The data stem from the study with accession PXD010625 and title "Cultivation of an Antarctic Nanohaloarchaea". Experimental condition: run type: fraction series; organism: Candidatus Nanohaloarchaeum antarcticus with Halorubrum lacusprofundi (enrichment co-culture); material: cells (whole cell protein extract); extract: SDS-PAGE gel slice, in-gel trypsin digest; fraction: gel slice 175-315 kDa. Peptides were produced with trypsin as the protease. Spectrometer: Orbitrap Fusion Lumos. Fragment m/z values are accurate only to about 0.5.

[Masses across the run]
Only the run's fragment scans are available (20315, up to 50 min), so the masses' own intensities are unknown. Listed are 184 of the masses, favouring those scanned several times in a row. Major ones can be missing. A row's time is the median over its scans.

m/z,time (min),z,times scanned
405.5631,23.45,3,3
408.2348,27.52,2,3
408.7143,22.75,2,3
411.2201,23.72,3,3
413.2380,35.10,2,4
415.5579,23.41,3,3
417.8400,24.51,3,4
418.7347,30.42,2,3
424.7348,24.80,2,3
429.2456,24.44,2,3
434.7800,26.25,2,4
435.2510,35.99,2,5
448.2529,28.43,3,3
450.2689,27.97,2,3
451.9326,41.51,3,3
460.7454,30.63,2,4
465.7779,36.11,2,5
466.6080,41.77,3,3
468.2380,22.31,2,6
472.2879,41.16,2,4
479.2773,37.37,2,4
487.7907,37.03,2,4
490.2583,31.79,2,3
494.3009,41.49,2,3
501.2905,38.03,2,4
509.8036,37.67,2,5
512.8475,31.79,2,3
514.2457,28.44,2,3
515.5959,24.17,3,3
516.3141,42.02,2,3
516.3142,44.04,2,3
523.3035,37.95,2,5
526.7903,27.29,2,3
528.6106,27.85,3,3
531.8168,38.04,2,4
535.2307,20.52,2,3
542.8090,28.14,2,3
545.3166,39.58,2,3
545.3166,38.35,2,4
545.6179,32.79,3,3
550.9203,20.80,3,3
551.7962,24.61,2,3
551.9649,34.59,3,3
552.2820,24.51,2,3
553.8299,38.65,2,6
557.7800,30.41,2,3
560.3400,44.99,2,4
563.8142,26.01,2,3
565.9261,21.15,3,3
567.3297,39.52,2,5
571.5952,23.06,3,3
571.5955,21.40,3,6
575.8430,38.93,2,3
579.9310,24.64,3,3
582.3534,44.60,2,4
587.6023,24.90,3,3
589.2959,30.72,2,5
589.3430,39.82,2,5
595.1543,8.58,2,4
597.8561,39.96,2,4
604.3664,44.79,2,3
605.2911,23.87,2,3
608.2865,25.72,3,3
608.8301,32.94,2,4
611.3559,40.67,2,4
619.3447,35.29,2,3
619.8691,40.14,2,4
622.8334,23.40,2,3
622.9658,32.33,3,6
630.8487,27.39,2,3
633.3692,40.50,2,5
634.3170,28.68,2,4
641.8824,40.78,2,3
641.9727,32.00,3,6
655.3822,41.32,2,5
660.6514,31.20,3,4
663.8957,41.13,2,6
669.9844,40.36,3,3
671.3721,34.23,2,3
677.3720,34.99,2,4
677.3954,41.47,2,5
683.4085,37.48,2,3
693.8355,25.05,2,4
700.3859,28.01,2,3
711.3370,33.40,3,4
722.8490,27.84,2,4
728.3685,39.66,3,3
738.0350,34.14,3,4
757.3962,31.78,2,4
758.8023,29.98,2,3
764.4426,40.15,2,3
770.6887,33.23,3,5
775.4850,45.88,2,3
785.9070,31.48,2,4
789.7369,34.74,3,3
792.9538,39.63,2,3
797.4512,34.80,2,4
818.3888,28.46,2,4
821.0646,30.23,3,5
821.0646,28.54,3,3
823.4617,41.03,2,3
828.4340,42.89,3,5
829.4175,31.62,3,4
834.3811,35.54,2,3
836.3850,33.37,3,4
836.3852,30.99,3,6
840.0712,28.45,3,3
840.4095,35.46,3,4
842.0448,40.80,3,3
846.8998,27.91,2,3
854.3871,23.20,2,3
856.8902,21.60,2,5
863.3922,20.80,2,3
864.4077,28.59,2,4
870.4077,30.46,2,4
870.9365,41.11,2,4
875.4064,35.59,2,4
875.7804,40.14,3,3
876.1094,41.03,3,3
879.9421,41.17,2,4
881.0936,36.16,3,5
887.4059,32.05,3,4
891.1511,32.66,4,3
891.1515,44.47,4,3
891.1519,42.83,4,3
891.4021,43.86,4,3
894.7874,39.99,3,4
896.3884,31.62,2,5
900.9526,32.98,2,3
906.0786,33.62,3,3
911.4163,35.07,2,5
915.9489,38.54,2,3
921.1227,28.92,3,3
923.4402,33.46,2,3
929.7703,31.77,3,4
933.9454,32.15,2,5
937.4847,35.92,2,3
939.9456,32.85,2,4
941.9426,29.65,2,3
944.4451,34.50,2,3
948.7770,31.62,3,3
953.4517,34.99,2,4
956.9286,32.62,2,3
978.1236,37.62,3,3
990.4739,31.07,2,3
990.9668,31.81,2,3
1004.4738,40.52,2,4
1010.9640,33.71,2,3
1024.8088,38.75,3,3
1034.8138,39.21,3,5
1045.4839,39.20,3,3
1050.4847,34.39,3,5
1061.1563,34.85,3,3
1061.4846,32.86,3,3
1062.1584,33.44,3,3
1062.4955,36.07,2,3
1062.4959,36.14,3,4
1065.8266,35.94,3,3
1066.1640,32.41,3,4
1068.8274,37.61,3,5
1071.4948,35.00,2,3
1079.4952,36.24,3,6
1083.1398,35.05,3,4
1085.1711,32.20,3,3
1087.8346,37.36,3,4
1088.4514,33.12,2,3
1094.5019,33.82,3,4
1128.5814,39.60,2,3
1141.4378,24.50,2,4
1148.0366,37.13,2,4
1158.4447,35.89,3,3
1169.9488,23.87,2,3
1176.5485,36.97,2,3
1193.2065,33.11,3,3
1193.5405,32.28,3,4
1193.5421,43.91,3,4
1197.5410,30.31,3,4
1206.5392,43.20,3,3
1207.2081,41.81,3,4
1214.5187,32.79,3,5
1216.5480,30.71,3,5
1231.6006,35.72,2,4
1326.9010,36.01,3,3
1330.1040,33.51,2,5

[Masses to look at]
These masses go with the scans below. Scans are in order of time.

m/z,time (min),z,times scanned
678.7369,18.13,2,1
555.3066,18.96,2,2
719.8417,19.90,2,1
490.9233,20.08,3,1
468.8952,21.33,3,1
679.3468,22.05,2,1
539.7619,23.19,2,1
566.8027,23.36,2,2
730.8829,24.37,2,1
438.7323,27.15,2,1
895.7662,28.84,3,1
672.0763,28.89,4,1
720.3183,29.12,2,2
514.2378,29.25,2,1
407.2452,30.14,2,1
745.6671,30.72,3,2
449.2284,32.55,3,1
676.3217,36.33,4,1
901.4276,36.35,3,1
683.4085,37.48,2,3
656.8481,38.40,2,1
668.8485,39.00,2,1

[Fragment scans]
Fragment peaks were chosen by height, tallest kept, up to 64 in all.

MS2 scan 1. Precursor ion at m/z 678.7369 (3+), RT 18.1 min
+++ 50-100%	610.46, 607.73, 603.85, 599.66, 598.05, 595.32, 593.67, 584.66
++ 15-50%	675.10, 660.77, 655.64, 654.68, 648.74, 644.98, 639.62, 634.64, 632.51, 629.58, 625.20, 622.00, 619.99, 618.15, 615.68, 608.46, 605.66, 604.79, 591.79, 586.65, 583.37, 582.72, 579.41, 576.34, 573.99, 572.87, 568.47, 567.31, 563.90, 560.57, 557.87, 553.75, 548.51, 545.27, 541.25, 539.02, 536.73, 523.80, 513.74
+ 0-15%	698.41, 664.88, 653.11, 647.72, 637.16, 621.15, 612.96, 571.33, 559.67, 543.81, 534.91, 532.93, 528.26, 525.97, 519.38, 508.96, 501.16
Annotation: no ion series assigned
Top hit: no reliable match

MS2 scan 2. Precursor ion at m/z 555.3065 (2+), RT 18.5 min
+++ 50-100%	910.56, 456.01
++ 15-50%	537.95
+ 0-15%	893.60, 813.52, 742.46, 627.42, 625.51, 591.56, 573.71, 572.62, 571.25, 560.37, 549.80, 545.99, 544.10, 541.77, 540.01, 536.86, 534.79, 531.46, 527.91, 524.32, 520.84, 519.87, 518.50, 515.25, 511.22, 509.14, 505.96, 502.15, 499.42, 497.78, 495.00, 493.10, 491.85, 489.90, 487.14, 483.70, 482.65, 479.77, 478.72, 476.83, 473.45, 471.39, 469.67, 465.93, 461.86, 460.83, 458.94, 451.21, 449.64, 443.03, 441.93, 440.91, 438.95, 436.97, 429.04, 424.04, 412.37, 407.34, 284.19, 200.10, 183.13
Annotation:
499.42: y4
627.42: y5 +K
742.46: y6 +D
813.52: y7 +A
910.56: y8 +P
456.01: y8^2
200.10: b2 +AQ
183.13: b2-NH3
Top hit: AQPADKPVQR
Confidence: 99%
Close rivals: -

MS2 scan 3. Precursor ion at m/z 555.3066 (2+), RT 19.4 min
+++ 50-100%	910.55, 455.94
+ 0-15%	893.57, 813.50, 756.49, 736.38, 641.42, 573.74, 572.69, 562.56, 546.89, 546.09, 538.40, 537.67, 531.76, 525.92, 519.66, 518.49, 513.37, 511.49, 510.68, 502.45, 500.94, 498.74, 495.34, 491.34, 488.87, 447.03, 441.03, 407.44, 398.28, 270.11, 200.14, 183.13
Annotation:
513.37: y4
641.42: y5 +K
756.49: y6 +D
813.50: y7 +G
910.55: y8 +P
455.94: y8^2
200.14: b2 +AQ
447.03: y8-H2O^2
183.13: b2-NH3
Top hit: AQPGDKPIQR
Confidence: 99%
Close rivals: -

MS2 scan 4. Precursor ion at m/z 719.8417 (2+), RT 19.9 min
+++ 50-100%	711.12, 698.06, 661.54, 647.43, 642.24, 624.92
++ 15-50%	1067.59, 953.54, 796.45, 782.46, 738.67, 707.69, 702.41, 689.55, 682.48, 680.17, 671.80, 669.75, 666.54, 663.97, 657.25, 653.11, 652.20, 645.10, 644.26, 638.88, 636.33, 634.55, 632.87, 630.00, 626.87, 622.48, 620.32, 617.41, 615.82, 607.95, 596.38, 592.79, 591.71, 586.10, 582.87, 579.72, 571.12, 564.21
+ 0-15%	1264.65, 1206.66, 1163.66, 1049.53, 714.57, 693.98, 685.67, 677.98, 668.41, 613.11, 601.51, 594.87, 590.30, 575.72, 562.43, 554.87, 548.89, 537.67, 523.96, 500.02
Annotation:
562.43: y5
782.46: y7 +GY
953.54: y9 +GN
1067.59: y10 +N
669.75: y12^2 +NR
657.25: b6
1049.53: b10
1163.66: b11 +N
1264.65: b12 +T
632.87: b12^2
711.12: p-H2O^2
Top hit: TNRNGNGYATNTR
Confidence: 99%
Close rivals: -

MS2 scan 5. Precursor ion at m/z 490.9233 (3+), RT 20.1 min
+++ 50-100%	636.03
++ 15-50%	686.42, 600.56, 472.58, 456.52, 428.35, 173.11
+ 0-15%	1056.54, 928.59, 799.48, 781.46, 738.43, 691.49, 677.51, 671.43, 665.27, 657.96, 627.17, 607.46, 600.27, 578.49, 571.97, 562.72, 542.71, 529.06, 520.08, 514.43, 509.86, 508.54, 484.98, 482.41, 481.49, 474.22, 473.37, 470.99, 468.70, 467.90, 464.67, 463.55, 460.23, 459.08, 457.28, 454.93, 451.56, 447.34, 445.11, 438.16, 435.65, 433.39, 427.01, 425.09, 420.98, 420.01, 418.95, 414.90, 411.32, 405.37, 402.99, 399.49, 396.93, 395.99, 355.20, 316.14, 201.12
Annotation:
355.20: y3 +HAK
671.43: y6 +SKT
799.48: y7 +Q
928.59: y8 +E
1056.54: y9 +Q
529.06: y9^2
578.49: y10^2 +V
636.03: y11^2 +D
316.14: b3 +SID
173.11: a2
520.08: y9-H2O^2 or y9-NH3^2
627.17: b11^2 or y11-H2O^2
Top hit: SIDVQEQSKTHAK
Confidence: 99%
Close rivals: -

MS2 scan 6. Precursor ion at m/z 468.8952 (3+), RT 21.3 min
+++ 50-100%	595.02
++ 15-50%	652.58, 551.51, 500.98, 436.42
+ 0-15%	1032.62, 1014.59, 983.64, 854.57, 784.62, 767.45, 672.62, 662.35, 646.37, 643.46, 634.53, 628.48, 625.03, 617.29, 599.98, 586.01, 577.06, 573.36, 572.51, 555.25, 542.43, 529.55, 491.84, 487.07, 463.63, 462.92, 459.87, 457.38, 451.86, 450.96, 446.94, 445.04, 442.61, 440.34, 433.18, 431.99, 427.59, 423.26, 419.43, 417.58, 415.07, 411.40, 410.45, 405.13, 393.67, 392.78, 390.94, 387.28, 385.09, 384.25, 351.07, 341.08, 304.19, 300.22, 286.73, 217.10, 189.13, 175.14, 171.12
Annotation:
175.14: y1 +R
572.51: y4 +LQR
286.73: y4^2
392.78: y6^2 +PD
436.42: y7^2 +S
500.98: y8^2 +E
551.51: y9^2 +T
595.02: y10^2 +S
652.58: y11^2 +D
217.10: b2 +TD
767.45: y6-NH3
643.46: y11-H2O^2
189.13: a2
573.36: y4 M+1
Top hit: TDSTESPDLQRR
Confidence: 99%
Close rivals: -

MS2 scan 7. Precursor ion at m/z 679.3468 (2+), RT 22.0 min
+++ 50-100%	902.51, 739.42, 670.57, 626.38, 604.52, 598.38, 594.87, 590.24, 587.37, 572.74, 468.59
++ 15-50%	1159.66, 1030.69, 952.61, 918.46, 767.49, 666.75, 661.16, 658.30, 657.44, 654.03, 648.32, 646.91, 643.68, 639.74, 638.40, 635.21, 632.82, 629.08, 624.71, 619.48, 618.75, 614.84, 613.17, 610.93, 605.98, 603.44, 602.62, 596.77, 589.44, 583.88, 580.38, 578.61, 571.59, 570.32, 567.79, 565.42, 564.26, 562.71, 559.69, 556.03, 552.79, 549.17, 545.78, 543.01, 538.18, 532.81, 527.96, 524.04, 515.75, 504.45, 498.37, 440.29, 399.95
Annotation:
440.29: y4
626.38: y6 +AD
739.42: y7 +I
902.51: y8 +Y
1030.69: y9 +K
515.75: y9^2
1159.66: y10 +E
580.38: y10^2
629.08: y11^2 +P
619.48: b5
918.46: b8 +IAD
670.57: p-H2O^2
Top hit: TPEKYIADHGAR
Confidence: 99%
Close rivals: -

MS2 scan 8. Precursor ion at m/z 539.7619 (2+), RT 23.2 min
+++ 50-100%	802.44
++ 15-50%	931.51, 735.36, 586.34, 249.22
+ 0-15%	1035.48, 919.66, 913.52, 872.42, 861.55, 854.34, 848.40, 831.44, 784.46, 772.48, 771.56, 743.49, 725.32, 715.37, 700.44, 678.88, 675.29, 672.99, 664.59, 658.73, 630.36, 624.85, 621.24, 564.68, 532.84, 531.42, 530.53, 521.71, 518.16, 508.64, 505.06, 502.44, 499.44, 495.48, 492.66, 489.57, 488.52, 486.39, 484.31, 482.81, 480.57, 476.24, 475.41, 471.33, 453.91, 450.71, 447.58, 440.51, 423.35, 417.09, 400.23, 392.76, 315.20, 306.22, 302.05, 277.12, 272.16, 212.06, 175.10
Annotation:
175.10: y1 +R
272.16: y2 +P
400.23: y3 +Q
499.44: y4 +V
586.34: y5 +S
715.37: y6 +E
802.44: y7 +S
931.51: y8 +E
277.12: b2 +FE
784.46: y7-H2O
913.52: y8-H2O
249.22: a2
530.53: p-H2O^2
Top hit: FESESVQPR
Confidence: 99%
Close rivals: -

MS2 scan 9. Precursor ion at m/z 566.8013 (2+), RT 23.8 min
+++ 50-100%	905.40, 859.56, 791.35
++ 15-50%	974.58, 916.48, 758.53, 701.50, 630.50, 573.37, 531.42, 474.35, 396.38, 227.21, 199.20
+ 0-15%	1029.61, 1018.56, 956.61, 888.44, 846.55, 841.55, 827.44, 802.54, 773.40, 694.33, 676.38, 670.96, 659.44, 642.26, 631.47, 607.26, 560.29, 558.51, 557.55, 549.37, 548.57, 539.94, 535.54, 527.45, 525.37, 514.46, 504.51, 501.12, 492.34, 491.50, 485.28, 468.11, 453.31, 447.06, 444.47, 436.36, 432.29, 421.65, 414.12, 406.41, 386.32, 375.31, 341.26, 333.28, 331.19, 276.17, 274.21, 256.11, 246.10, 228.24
Annotation:
276.17: y2 +TR
375.31: y3 +V
474.35: y4 +V
573.37: y5 +V
701.50: y6 +Q
802.54: y7 +T
859.56: y8 +G
974.58: y9 +D
274.21: b2 +[Carbamidomethyl]-TD
331.19: b3 +G
432.29: b4 +T
560.29: b5 +Q
659.44: b6 +V
758.53: b7 +V
841.55: y8-H2O
956.61: y9-H2O
256.11: b2-H2O
642.26: b6-NH3
246.10: a2
Top hit: [Carbamidomethyl]-TDGTQVVVTR
Confidence: 55%
Close rivals: TD[Carbamidomethyl]GTQVVVTR (prob. 30%); something else (prob. 15%)
The doubt is over which residue is modified.

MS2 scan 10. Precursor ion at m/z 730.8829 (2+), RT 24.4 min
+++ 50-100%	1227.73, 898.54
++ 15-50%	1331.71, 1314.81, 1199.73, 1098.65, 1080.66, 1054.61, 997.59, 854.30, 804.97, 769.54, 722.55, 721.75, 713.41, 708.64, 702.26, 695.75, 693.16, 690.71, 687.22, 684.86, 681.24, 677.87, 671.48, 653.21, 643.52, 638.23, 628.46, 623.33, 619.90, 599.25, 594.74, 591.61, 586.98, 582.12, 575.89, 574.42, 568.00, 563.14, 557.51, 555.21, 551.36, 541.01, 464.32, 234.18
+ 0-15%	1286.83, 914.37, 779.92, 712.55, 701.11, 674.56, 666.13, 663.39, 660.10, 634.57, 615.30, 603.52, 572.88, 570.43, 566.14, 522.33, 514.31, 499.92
Annotation:
234.18: y2 +SK
464.32: y4 +TE
574.42: y10^2
674.56: y12^2 +AE
599.25: b5
769.54: b7 +GI
898.54: b8 +E
997.59: b9 +V
1098.65: b10 +T
1227.73: b11 +E
1314.81: b12 +S
1080.66: b10-H2O
721.75: p-H2O^2
Top hit: LAEERGIEVTESK
Confidence: 99%
Close rivals: -

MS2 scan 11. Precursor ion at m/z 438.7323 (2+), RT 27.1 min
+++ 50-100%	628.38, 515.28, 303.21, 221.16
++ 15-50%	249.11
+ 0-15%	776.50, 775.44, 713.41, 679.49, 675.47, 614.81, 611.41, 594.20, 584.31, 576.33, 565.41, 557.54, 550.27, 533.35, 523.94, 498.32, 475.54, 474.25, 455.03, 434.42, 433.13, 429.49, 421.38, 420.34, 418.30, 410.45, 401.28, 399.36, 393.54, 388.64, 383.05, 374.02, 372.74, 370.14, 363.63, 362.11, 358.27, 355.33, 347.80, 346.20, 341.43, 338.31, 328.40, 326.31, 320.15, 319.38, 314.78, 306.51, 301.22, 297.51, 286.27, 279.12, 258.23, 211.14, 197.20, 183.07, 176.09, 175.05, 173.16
Annotation:
175.05: y1 +R
303.21: y2 +Q
418.30: y3 +D
515.28: y4 +P
258.23: y4^2
628.38: y5 +L
775.44: y6 +F
249.11: b2 +TF
221.16: a2
Top hit: TFLPDQR
Confidence: 99%
Close rivals: -

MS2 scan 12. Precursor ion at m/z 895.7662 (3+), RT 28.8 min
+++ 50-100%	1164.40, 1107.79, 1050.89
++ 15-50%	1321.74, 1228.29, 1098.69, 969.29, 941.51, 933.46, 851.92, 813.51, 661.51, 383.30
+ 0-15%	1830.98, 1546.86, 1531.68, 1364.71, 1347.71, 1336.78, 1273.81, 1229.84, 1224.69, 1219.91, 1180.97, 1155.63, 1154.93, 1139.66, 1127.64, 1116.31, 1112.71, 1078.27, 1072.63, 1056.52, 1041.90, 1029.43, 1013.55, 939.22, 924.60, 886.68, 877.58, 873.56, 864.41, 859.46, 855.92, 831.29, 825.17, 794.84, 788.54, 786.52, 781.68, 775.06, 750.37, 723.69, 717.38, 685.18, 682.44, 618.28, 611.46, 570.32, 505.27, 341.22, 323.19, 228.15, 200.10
Annotation:
383.30: y3 +HAR
611.46: y5 +ID
682.44: y6 +A
813.51: y7 +M
941.51: y8 +Q
1056.52: y9 +D
1127.64: y10 +A
1224.69: y11 +P
1321.74: y12 +P
661.51: y12^2
1546.86: y14 +PQ
851.92: y15^2 +R
933.46: y16^2 +Y
969.29: y17^2 +A
1050.89: y18^2 +Y
1107.79: y19^2 +N
1164.40: y20^2 +L
1228.29: y21^2 +Q
1139.66: b9
570.32: b9^2
1364.71: b11 +PQ
228.15: y2-H2O
1098.69: y19-H2O^2
341.22: b3-H2O
1347.71: b11-NH3
924.60: y16-H2O^2 or y8-NH3
Top hit: ETQLNYAYRPQPPADQMAIDHAR
Confidence: 99%
Close rivals: -

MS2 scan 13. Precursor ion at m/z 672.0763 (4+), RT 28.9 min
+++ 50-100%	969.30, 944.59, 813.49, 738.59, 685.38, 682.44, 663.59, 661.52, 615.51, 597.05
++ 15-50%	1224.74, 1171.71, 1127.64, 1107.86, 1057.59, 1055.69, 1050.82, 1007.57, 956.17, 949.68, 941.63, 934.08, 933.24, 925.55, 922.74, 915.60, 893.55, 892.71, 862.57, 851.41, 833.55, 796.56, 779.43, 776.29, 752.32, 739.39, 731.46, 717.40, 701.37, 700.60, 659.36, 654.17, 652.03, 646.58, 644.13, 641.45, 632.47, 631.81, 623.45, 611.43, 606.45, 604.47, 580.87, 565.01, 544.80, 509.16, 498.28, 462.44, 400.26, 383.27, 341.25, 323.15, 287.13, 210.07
The same neutral mass as scan 12, in a different charge state and at about the same time. Shared peaks include scan 12's y7, y8, y10, y11, y12^2, y17^2, y18^2 and y19^2.
Annotation:
383.27: y3 +HAR
498.28: y4 +D
611.43: y5 +I
682.44: y6 +A
813.49: y7 +M
941.63: y8 +Q
1127.64: y10 +AD
1224.74: y11 +P
661.52: y12^2 +P
969.30: y17^2
646.58: y17^3
1050.82: y18^2 +Y
1107.86: y19^2 +N
341.25: b3-H2O
731.46: b12^2 or b6-H2O
Top hit: ETQLNYAYRPQPPADQMAIDHAR
Confidence: 99%
Close rivals: -

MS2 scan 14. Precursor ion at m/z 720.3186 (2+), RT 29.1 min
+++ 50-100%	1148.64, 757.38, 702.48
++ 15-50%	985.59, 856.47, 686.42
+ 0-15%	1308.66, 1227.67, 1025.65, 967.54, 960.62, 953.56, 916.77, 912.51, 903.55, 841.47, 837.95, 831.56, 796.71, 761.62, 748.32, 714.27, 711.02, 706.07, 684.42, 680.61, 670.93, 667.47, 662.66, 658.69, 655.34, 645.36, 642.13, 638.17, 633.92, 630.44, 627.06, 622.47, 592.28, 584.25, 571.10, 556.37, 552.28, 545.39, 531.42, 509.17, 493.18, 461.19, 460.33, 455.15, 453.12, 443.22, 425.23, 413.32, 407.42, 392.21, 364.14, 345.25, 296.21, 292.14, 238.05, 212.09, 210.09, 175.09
Annotation:
175.09: y1 +R
345.25: y3 +VA
460.33: y4 +D
686.42: y6 +PE
757.38: y7 +A
856.47: y8 +V
985.59: y9 +E
1148.64: y10 +Y
1308.66: y11 +C[Carbamidomethyl]
292.14: b2 +MC[Carbamidomethyl]
455.15: b3 +Y
584.25: b4 +E
443.22: y4-NH3
967.54: y9-H2O
556.37: a4
655.34: a5
Top hit: MC[Carbamidomethyl]YEVAPEDVAR
Confidence: 99%
Close rivals: -

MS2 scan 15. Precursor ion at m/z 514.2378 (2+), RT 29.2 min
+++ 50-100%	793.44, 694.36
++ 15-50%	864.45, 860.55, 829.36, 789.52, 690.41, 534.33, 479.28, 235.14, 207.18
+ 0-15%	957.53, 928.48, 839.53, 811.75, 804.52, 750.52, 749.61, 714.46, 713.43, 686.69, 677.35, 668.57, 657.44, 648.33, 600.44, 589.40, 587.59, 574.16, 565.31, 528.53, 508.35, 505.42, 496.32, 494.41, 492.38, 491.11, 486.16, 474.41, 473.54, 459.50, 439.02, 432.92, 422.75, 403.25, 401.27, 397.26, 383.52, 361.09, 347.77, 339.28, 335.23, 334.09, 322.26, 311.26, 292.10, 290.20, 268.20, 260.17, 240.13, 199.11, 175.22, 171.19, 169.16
Annotation:
175.22: y1 +R
290.20: y2 +D
403.25: y3 +L
534.33: y4 +M
694.36: y5 +C[Carbamidomethyl]
793.44: y6 +V
397.26: y6^2
864.45: y7 +A
235.14: b2 +YA
677.35: y5-NH3
207.18: a2
Top hit: YAVC[Carbamidomethyl]MLDR
Confidence: 98%
Close rivals: -

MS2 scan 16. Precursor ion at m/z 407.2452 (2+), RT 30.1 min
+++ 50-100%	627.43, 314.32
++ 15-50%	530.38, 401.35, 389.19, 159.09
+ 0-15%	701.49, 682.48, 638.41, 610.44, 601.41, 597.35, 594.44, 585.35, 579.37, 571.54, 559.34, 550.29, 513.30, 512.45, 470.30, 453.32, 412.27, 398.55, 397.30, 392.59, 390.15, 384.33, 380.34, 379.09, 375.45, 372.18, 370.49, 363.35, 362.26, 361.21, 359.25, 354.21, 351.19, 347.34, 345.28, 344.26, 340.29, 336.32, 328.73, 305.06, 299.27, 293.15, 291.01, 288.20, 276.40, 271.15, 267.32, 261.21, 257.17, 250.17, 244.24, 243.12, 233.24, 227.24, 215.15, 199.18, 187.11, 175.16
Annotation:
175.16: y1 +R
288.20: y2 +L
401.35: y3 +L
530.38: y4 +E
627.43: y5 +P
314.32: y5^2
187.11: b2 +SV
384.33: y3-NH3
513.30: y4-NH3
610.44: y5-NH3
159.09: a2
Top hit: SVPELLR
Confidence: 50%
Close rivals: SVPEILR (prob. 50%)
Mass alone cannot separate the I and L versions.

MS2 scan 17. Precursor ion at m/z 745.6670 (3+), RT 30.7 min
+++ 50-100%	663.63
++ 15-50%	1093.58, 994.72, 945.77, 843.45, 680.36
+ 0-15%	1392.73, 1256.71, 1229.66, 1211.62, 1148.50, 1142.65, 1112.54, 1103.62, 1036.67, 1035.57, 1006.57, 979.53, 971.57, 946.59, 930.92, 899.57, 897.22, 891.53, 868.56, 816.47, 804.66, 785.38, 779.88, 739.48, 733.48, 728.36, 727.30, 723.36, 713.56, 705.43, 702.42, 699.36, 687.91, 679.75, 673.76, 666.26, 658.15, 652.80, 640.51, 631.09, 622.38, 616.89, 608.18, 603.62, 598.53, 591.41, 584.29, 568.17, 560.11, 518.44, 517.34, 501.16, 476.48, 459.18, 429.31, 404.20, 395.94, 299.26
Annotation:
404.20: y3 +NDR
517.34: y4 +L
680.36: y5 +Y
843.45: y6 +Y
1006.57: y7 +Y
1093.58: y8 +S
1256.71: y9 +Y
702.42: b6
816.47: b7 +N
979.53: b8 +Y
1142.65: b9 +Y
1229.66: b10 +S
1392.73: b11 +Y
1211.62: b10-H2O
518.44: y4 M+1
Top hit: VKETEDNYYSYYYLNDR
Confidence: 99%
Close rivals: -

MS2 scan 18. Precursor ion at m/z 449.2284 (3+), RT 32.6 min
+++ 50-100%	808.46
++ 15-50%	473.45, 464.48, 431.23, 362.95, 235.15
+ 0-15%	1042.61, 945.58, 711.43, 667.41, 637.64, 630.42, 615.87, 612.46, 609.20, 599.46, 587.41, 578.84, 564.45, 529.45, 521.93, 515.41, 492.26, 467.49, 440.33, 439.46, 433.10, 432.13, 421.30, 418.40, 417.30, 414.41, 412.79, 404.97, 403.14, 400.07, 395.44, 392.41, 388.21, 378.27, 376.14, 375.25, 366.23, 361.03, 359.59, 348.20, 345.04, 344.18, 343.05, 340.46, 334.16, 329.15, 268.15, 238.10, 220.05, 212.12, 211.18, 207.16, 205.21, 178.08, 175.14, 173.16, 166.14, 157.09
Annotation:
175.14: y1 +R
417.30: y3 +IE
564.45: y4 +F
711.43: y5 +F
808.46: y6 +P
404.97: y6^2
945.58: y7 +H
473.45: y7^2
587.41: y9^2 +MP
173.16: b2 +AT
464.48: y7-H2O^2
521.93: b9^2 or y8^2
1042.61: y8 or b9
Top hit: ATMPHPFFIER
Confidence: 99%
Close rivals: -

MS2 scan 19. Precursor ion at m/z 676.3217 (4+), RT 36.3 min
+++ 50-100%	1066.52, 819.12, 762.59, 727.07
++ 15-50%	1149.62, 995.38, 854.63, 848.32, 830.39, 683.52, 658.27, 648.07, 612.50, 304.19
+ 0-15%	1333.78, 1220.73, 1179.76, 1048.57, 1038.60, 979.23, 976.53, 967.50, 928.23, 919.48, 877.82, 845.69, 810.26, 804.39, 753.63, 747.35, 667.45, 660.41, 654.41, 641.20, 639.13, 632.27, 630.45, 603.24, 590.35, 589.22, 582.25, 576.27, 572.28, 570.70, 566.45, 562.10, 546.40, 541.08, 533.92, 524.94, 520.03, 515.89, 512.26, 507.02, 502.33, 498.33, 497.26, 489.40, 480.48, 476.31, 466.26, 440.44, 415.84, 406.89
Annotation:
304.19: y2 +ER
830.39: y7
497.26: y8^2 +Y
612.50: y10^2 +TE
648.07: y11^2 +A
683.52: y12^2 +A
727.07: y13^2 +S
762.59: y14^2 +A
819.12: y15^2 +L
854.63: y16^2 +A
589.22: b5
747.35: b7 +AS
848.32: b8 +T
995.38: b9 +F
498.33: b9^2
1066.52: b10 +A
533.92: b10^2
590.35: b11^2 +L
976.53: y8-NH3
1149.62: y22-H2O^2
572.28: b5-NH3
632.27: a6
928.23: y17^2 or b18-H2O^2
Top hit: DDRSDASTFALASAATEYAALRDER
Confidence: 99%
Close rivals: -

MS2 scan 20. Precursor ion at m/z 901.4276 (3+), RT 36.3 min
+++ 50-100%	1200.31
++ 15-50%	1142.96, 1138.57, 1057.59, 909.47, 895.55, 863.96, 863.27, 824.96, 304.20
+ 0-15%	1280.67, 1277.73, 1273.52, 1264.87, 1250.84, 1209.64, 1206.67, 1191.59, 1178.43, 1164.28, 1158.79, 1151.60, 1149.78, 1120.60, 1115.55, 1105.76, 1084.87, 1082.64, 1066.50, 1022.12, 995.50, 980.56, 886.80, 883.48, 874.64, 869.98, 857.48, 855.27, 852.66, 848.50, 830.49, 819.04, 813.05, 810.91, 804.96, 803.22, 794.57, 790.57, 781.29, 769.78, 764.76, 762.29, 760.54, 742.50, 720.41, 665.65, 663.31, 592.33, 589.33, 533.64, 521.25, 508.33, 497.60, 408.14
The same neutral mass as scan 19, at another charge and at about the same time. Recurring here: scan 19's b5, b8, b9, b10, y2, y7 and y15^2.
Annotation:
304.20: y2 +ER
830.49: y7
819.04: y15^2
1022.12: y19^2
1057.59: y20^2 +A
1158.79: y22^2 +SD
824.96: y23^3 +R
863.27: y24^3 +D
589.33: b5
848.50: b8 +AST
995.50: b9 +F
1066.50: b10 +A
1250.84: b12 +LA
1142.96: b22^2
1200.31: b23^2 +D
1264.87: b24^2 +E
742.50: y6-NH3
1206.67: y10-NH3
1277.73: y11-NH3
895.55: p-H2O^3
Top hit: DDRSDASTFALASAATEYAALRDER
Confidence: 99%
Close rivals: -

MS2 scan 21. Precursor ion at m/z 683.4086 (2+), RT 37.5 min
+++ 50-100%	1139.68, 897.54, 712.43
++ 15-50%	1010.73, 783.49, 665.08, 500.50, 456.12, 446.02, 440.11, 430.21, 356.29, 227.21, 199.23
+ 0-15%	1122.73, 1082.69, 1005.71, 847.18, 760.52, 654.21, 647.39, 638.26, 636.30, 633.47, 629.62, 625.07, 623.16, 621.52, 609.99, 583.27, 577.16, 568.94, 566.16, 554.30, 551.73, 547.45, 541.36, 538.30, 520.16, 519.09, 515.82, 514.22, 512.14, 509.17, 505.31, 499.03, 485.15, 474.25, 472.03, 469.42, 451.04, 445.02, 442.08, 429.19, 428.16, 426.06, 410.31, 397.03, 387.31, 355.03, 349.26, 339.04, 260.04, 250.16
Annotation:
387.31: y3 +IVR
500.50: y4 +I
712.43: y6 +PD
783.49: y7 +A
897.54: y8 +N
1010.73: y9 +L
1139.68: y10 +E
227.21: b2 +LL
356.29: b3 +E
469.42: b4 +L
583.27: b5 +N
1122.73: y10-NH3
199.23: a2
Top hit: LLELNAPDIIVR
Confidence: 99%
Close rivals: -

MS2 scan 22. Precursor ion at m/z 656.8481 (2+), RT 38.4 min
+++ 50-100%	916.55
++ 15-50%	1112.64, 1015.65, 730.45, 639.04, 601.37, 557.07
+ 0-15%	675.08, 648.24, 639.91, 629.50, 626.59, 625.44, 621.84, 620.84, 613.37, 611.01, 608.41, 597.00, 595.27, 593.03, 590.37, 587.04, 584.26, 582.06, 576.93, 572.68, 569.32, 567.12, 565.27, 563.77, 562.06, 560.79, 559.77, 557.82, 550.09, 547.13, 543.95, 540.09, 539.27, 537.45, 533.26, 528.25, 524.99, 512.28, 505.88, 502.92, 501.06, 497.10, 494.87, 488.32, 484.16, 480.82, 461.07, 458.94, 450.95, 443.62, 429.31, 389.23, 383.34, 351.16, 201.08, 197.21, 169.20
Annotation:
389.23: y3 +VDR
488.32: y4 +V
601.37: y5 +L
730.45: y6 +E
916.55: y7 +W
1015.65: y8 +V
1112.64: y9 +P
557.07: y9^2
201.08: b2 +EA
565.27: b5-H2O
Top hit: EAPVWELVVDR
Confidence: 99%
Close rivals: -

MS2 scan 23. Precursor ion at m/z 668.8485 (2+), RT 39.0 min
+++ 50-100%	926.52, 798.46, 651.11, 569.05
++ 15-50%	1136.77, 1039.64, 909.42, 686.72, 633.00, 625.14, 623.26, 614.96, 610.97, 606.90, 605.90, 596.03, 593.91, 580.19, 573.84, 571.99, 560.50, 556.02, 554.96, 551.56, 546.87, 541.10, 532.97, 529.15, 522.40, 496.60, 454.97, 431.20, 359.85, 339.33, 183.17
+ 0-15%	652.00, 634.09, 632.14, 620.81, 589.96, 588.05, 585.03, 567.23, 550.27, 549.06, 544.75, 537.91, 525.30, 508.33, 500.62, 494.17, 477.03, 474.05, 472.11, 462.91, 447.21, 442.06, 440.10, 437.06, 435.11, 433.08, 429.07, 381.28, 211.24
Annotation:
522.40: y4
798.46: y6 +FE
926.52: y7 +Q
1039.64: y8 +L
1136.77: y9 +P
569.05: y9^2
454.97: y7-H2O^2
183.17: b2-H2O
Top hit: EAPLQFESLFR
Confidence: 99%
Close rivals: -

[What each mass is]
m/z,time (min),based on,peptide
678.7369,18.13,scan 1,no label
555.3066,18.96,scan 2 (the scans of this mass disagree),AQPADKPVQR
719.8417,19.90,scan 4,TNRNGNGYATNTR
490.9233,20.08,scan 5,SIDVQEQSKTHAK
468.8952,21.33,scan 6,TDSTESPDLQRR
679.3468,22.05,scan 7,TPEKYIADHGAR
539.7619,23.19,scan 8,FESESVQPR
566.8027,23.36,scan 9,[Carbamidomethyl]-TDGTQVVVTR (site uncertain)
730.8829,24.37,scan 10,LAEERGIEVTESK
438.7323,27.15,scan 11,TFLPDQR
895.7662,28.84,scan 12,ETQLNYAYRPQPPADQMAIDHAR
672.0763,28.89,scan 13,ETQLNYAYRPQPPADQMAIDHAR
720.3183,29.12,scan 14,MC[Carbamidomethyl]YEVAPEDVAR
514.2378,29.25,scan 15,YAVC[Carbamidomethyl]MLDR
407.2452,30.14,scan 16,SVPELLR (I or L uncertain)
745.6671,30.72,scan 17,VKETEDNYYSYYYLNDR
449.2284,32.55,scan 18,ATMPHPFFIER
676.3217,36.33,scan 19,DDRSDASTFALASAATEYAALRDER
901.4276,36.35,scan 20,DDRSDASTFALASAATEYAALRDER
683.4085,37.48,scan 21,LLELNAPDIIVR
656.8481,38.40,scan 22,EAPVWELVVDR
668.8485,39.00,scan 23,EAPLQFESLFR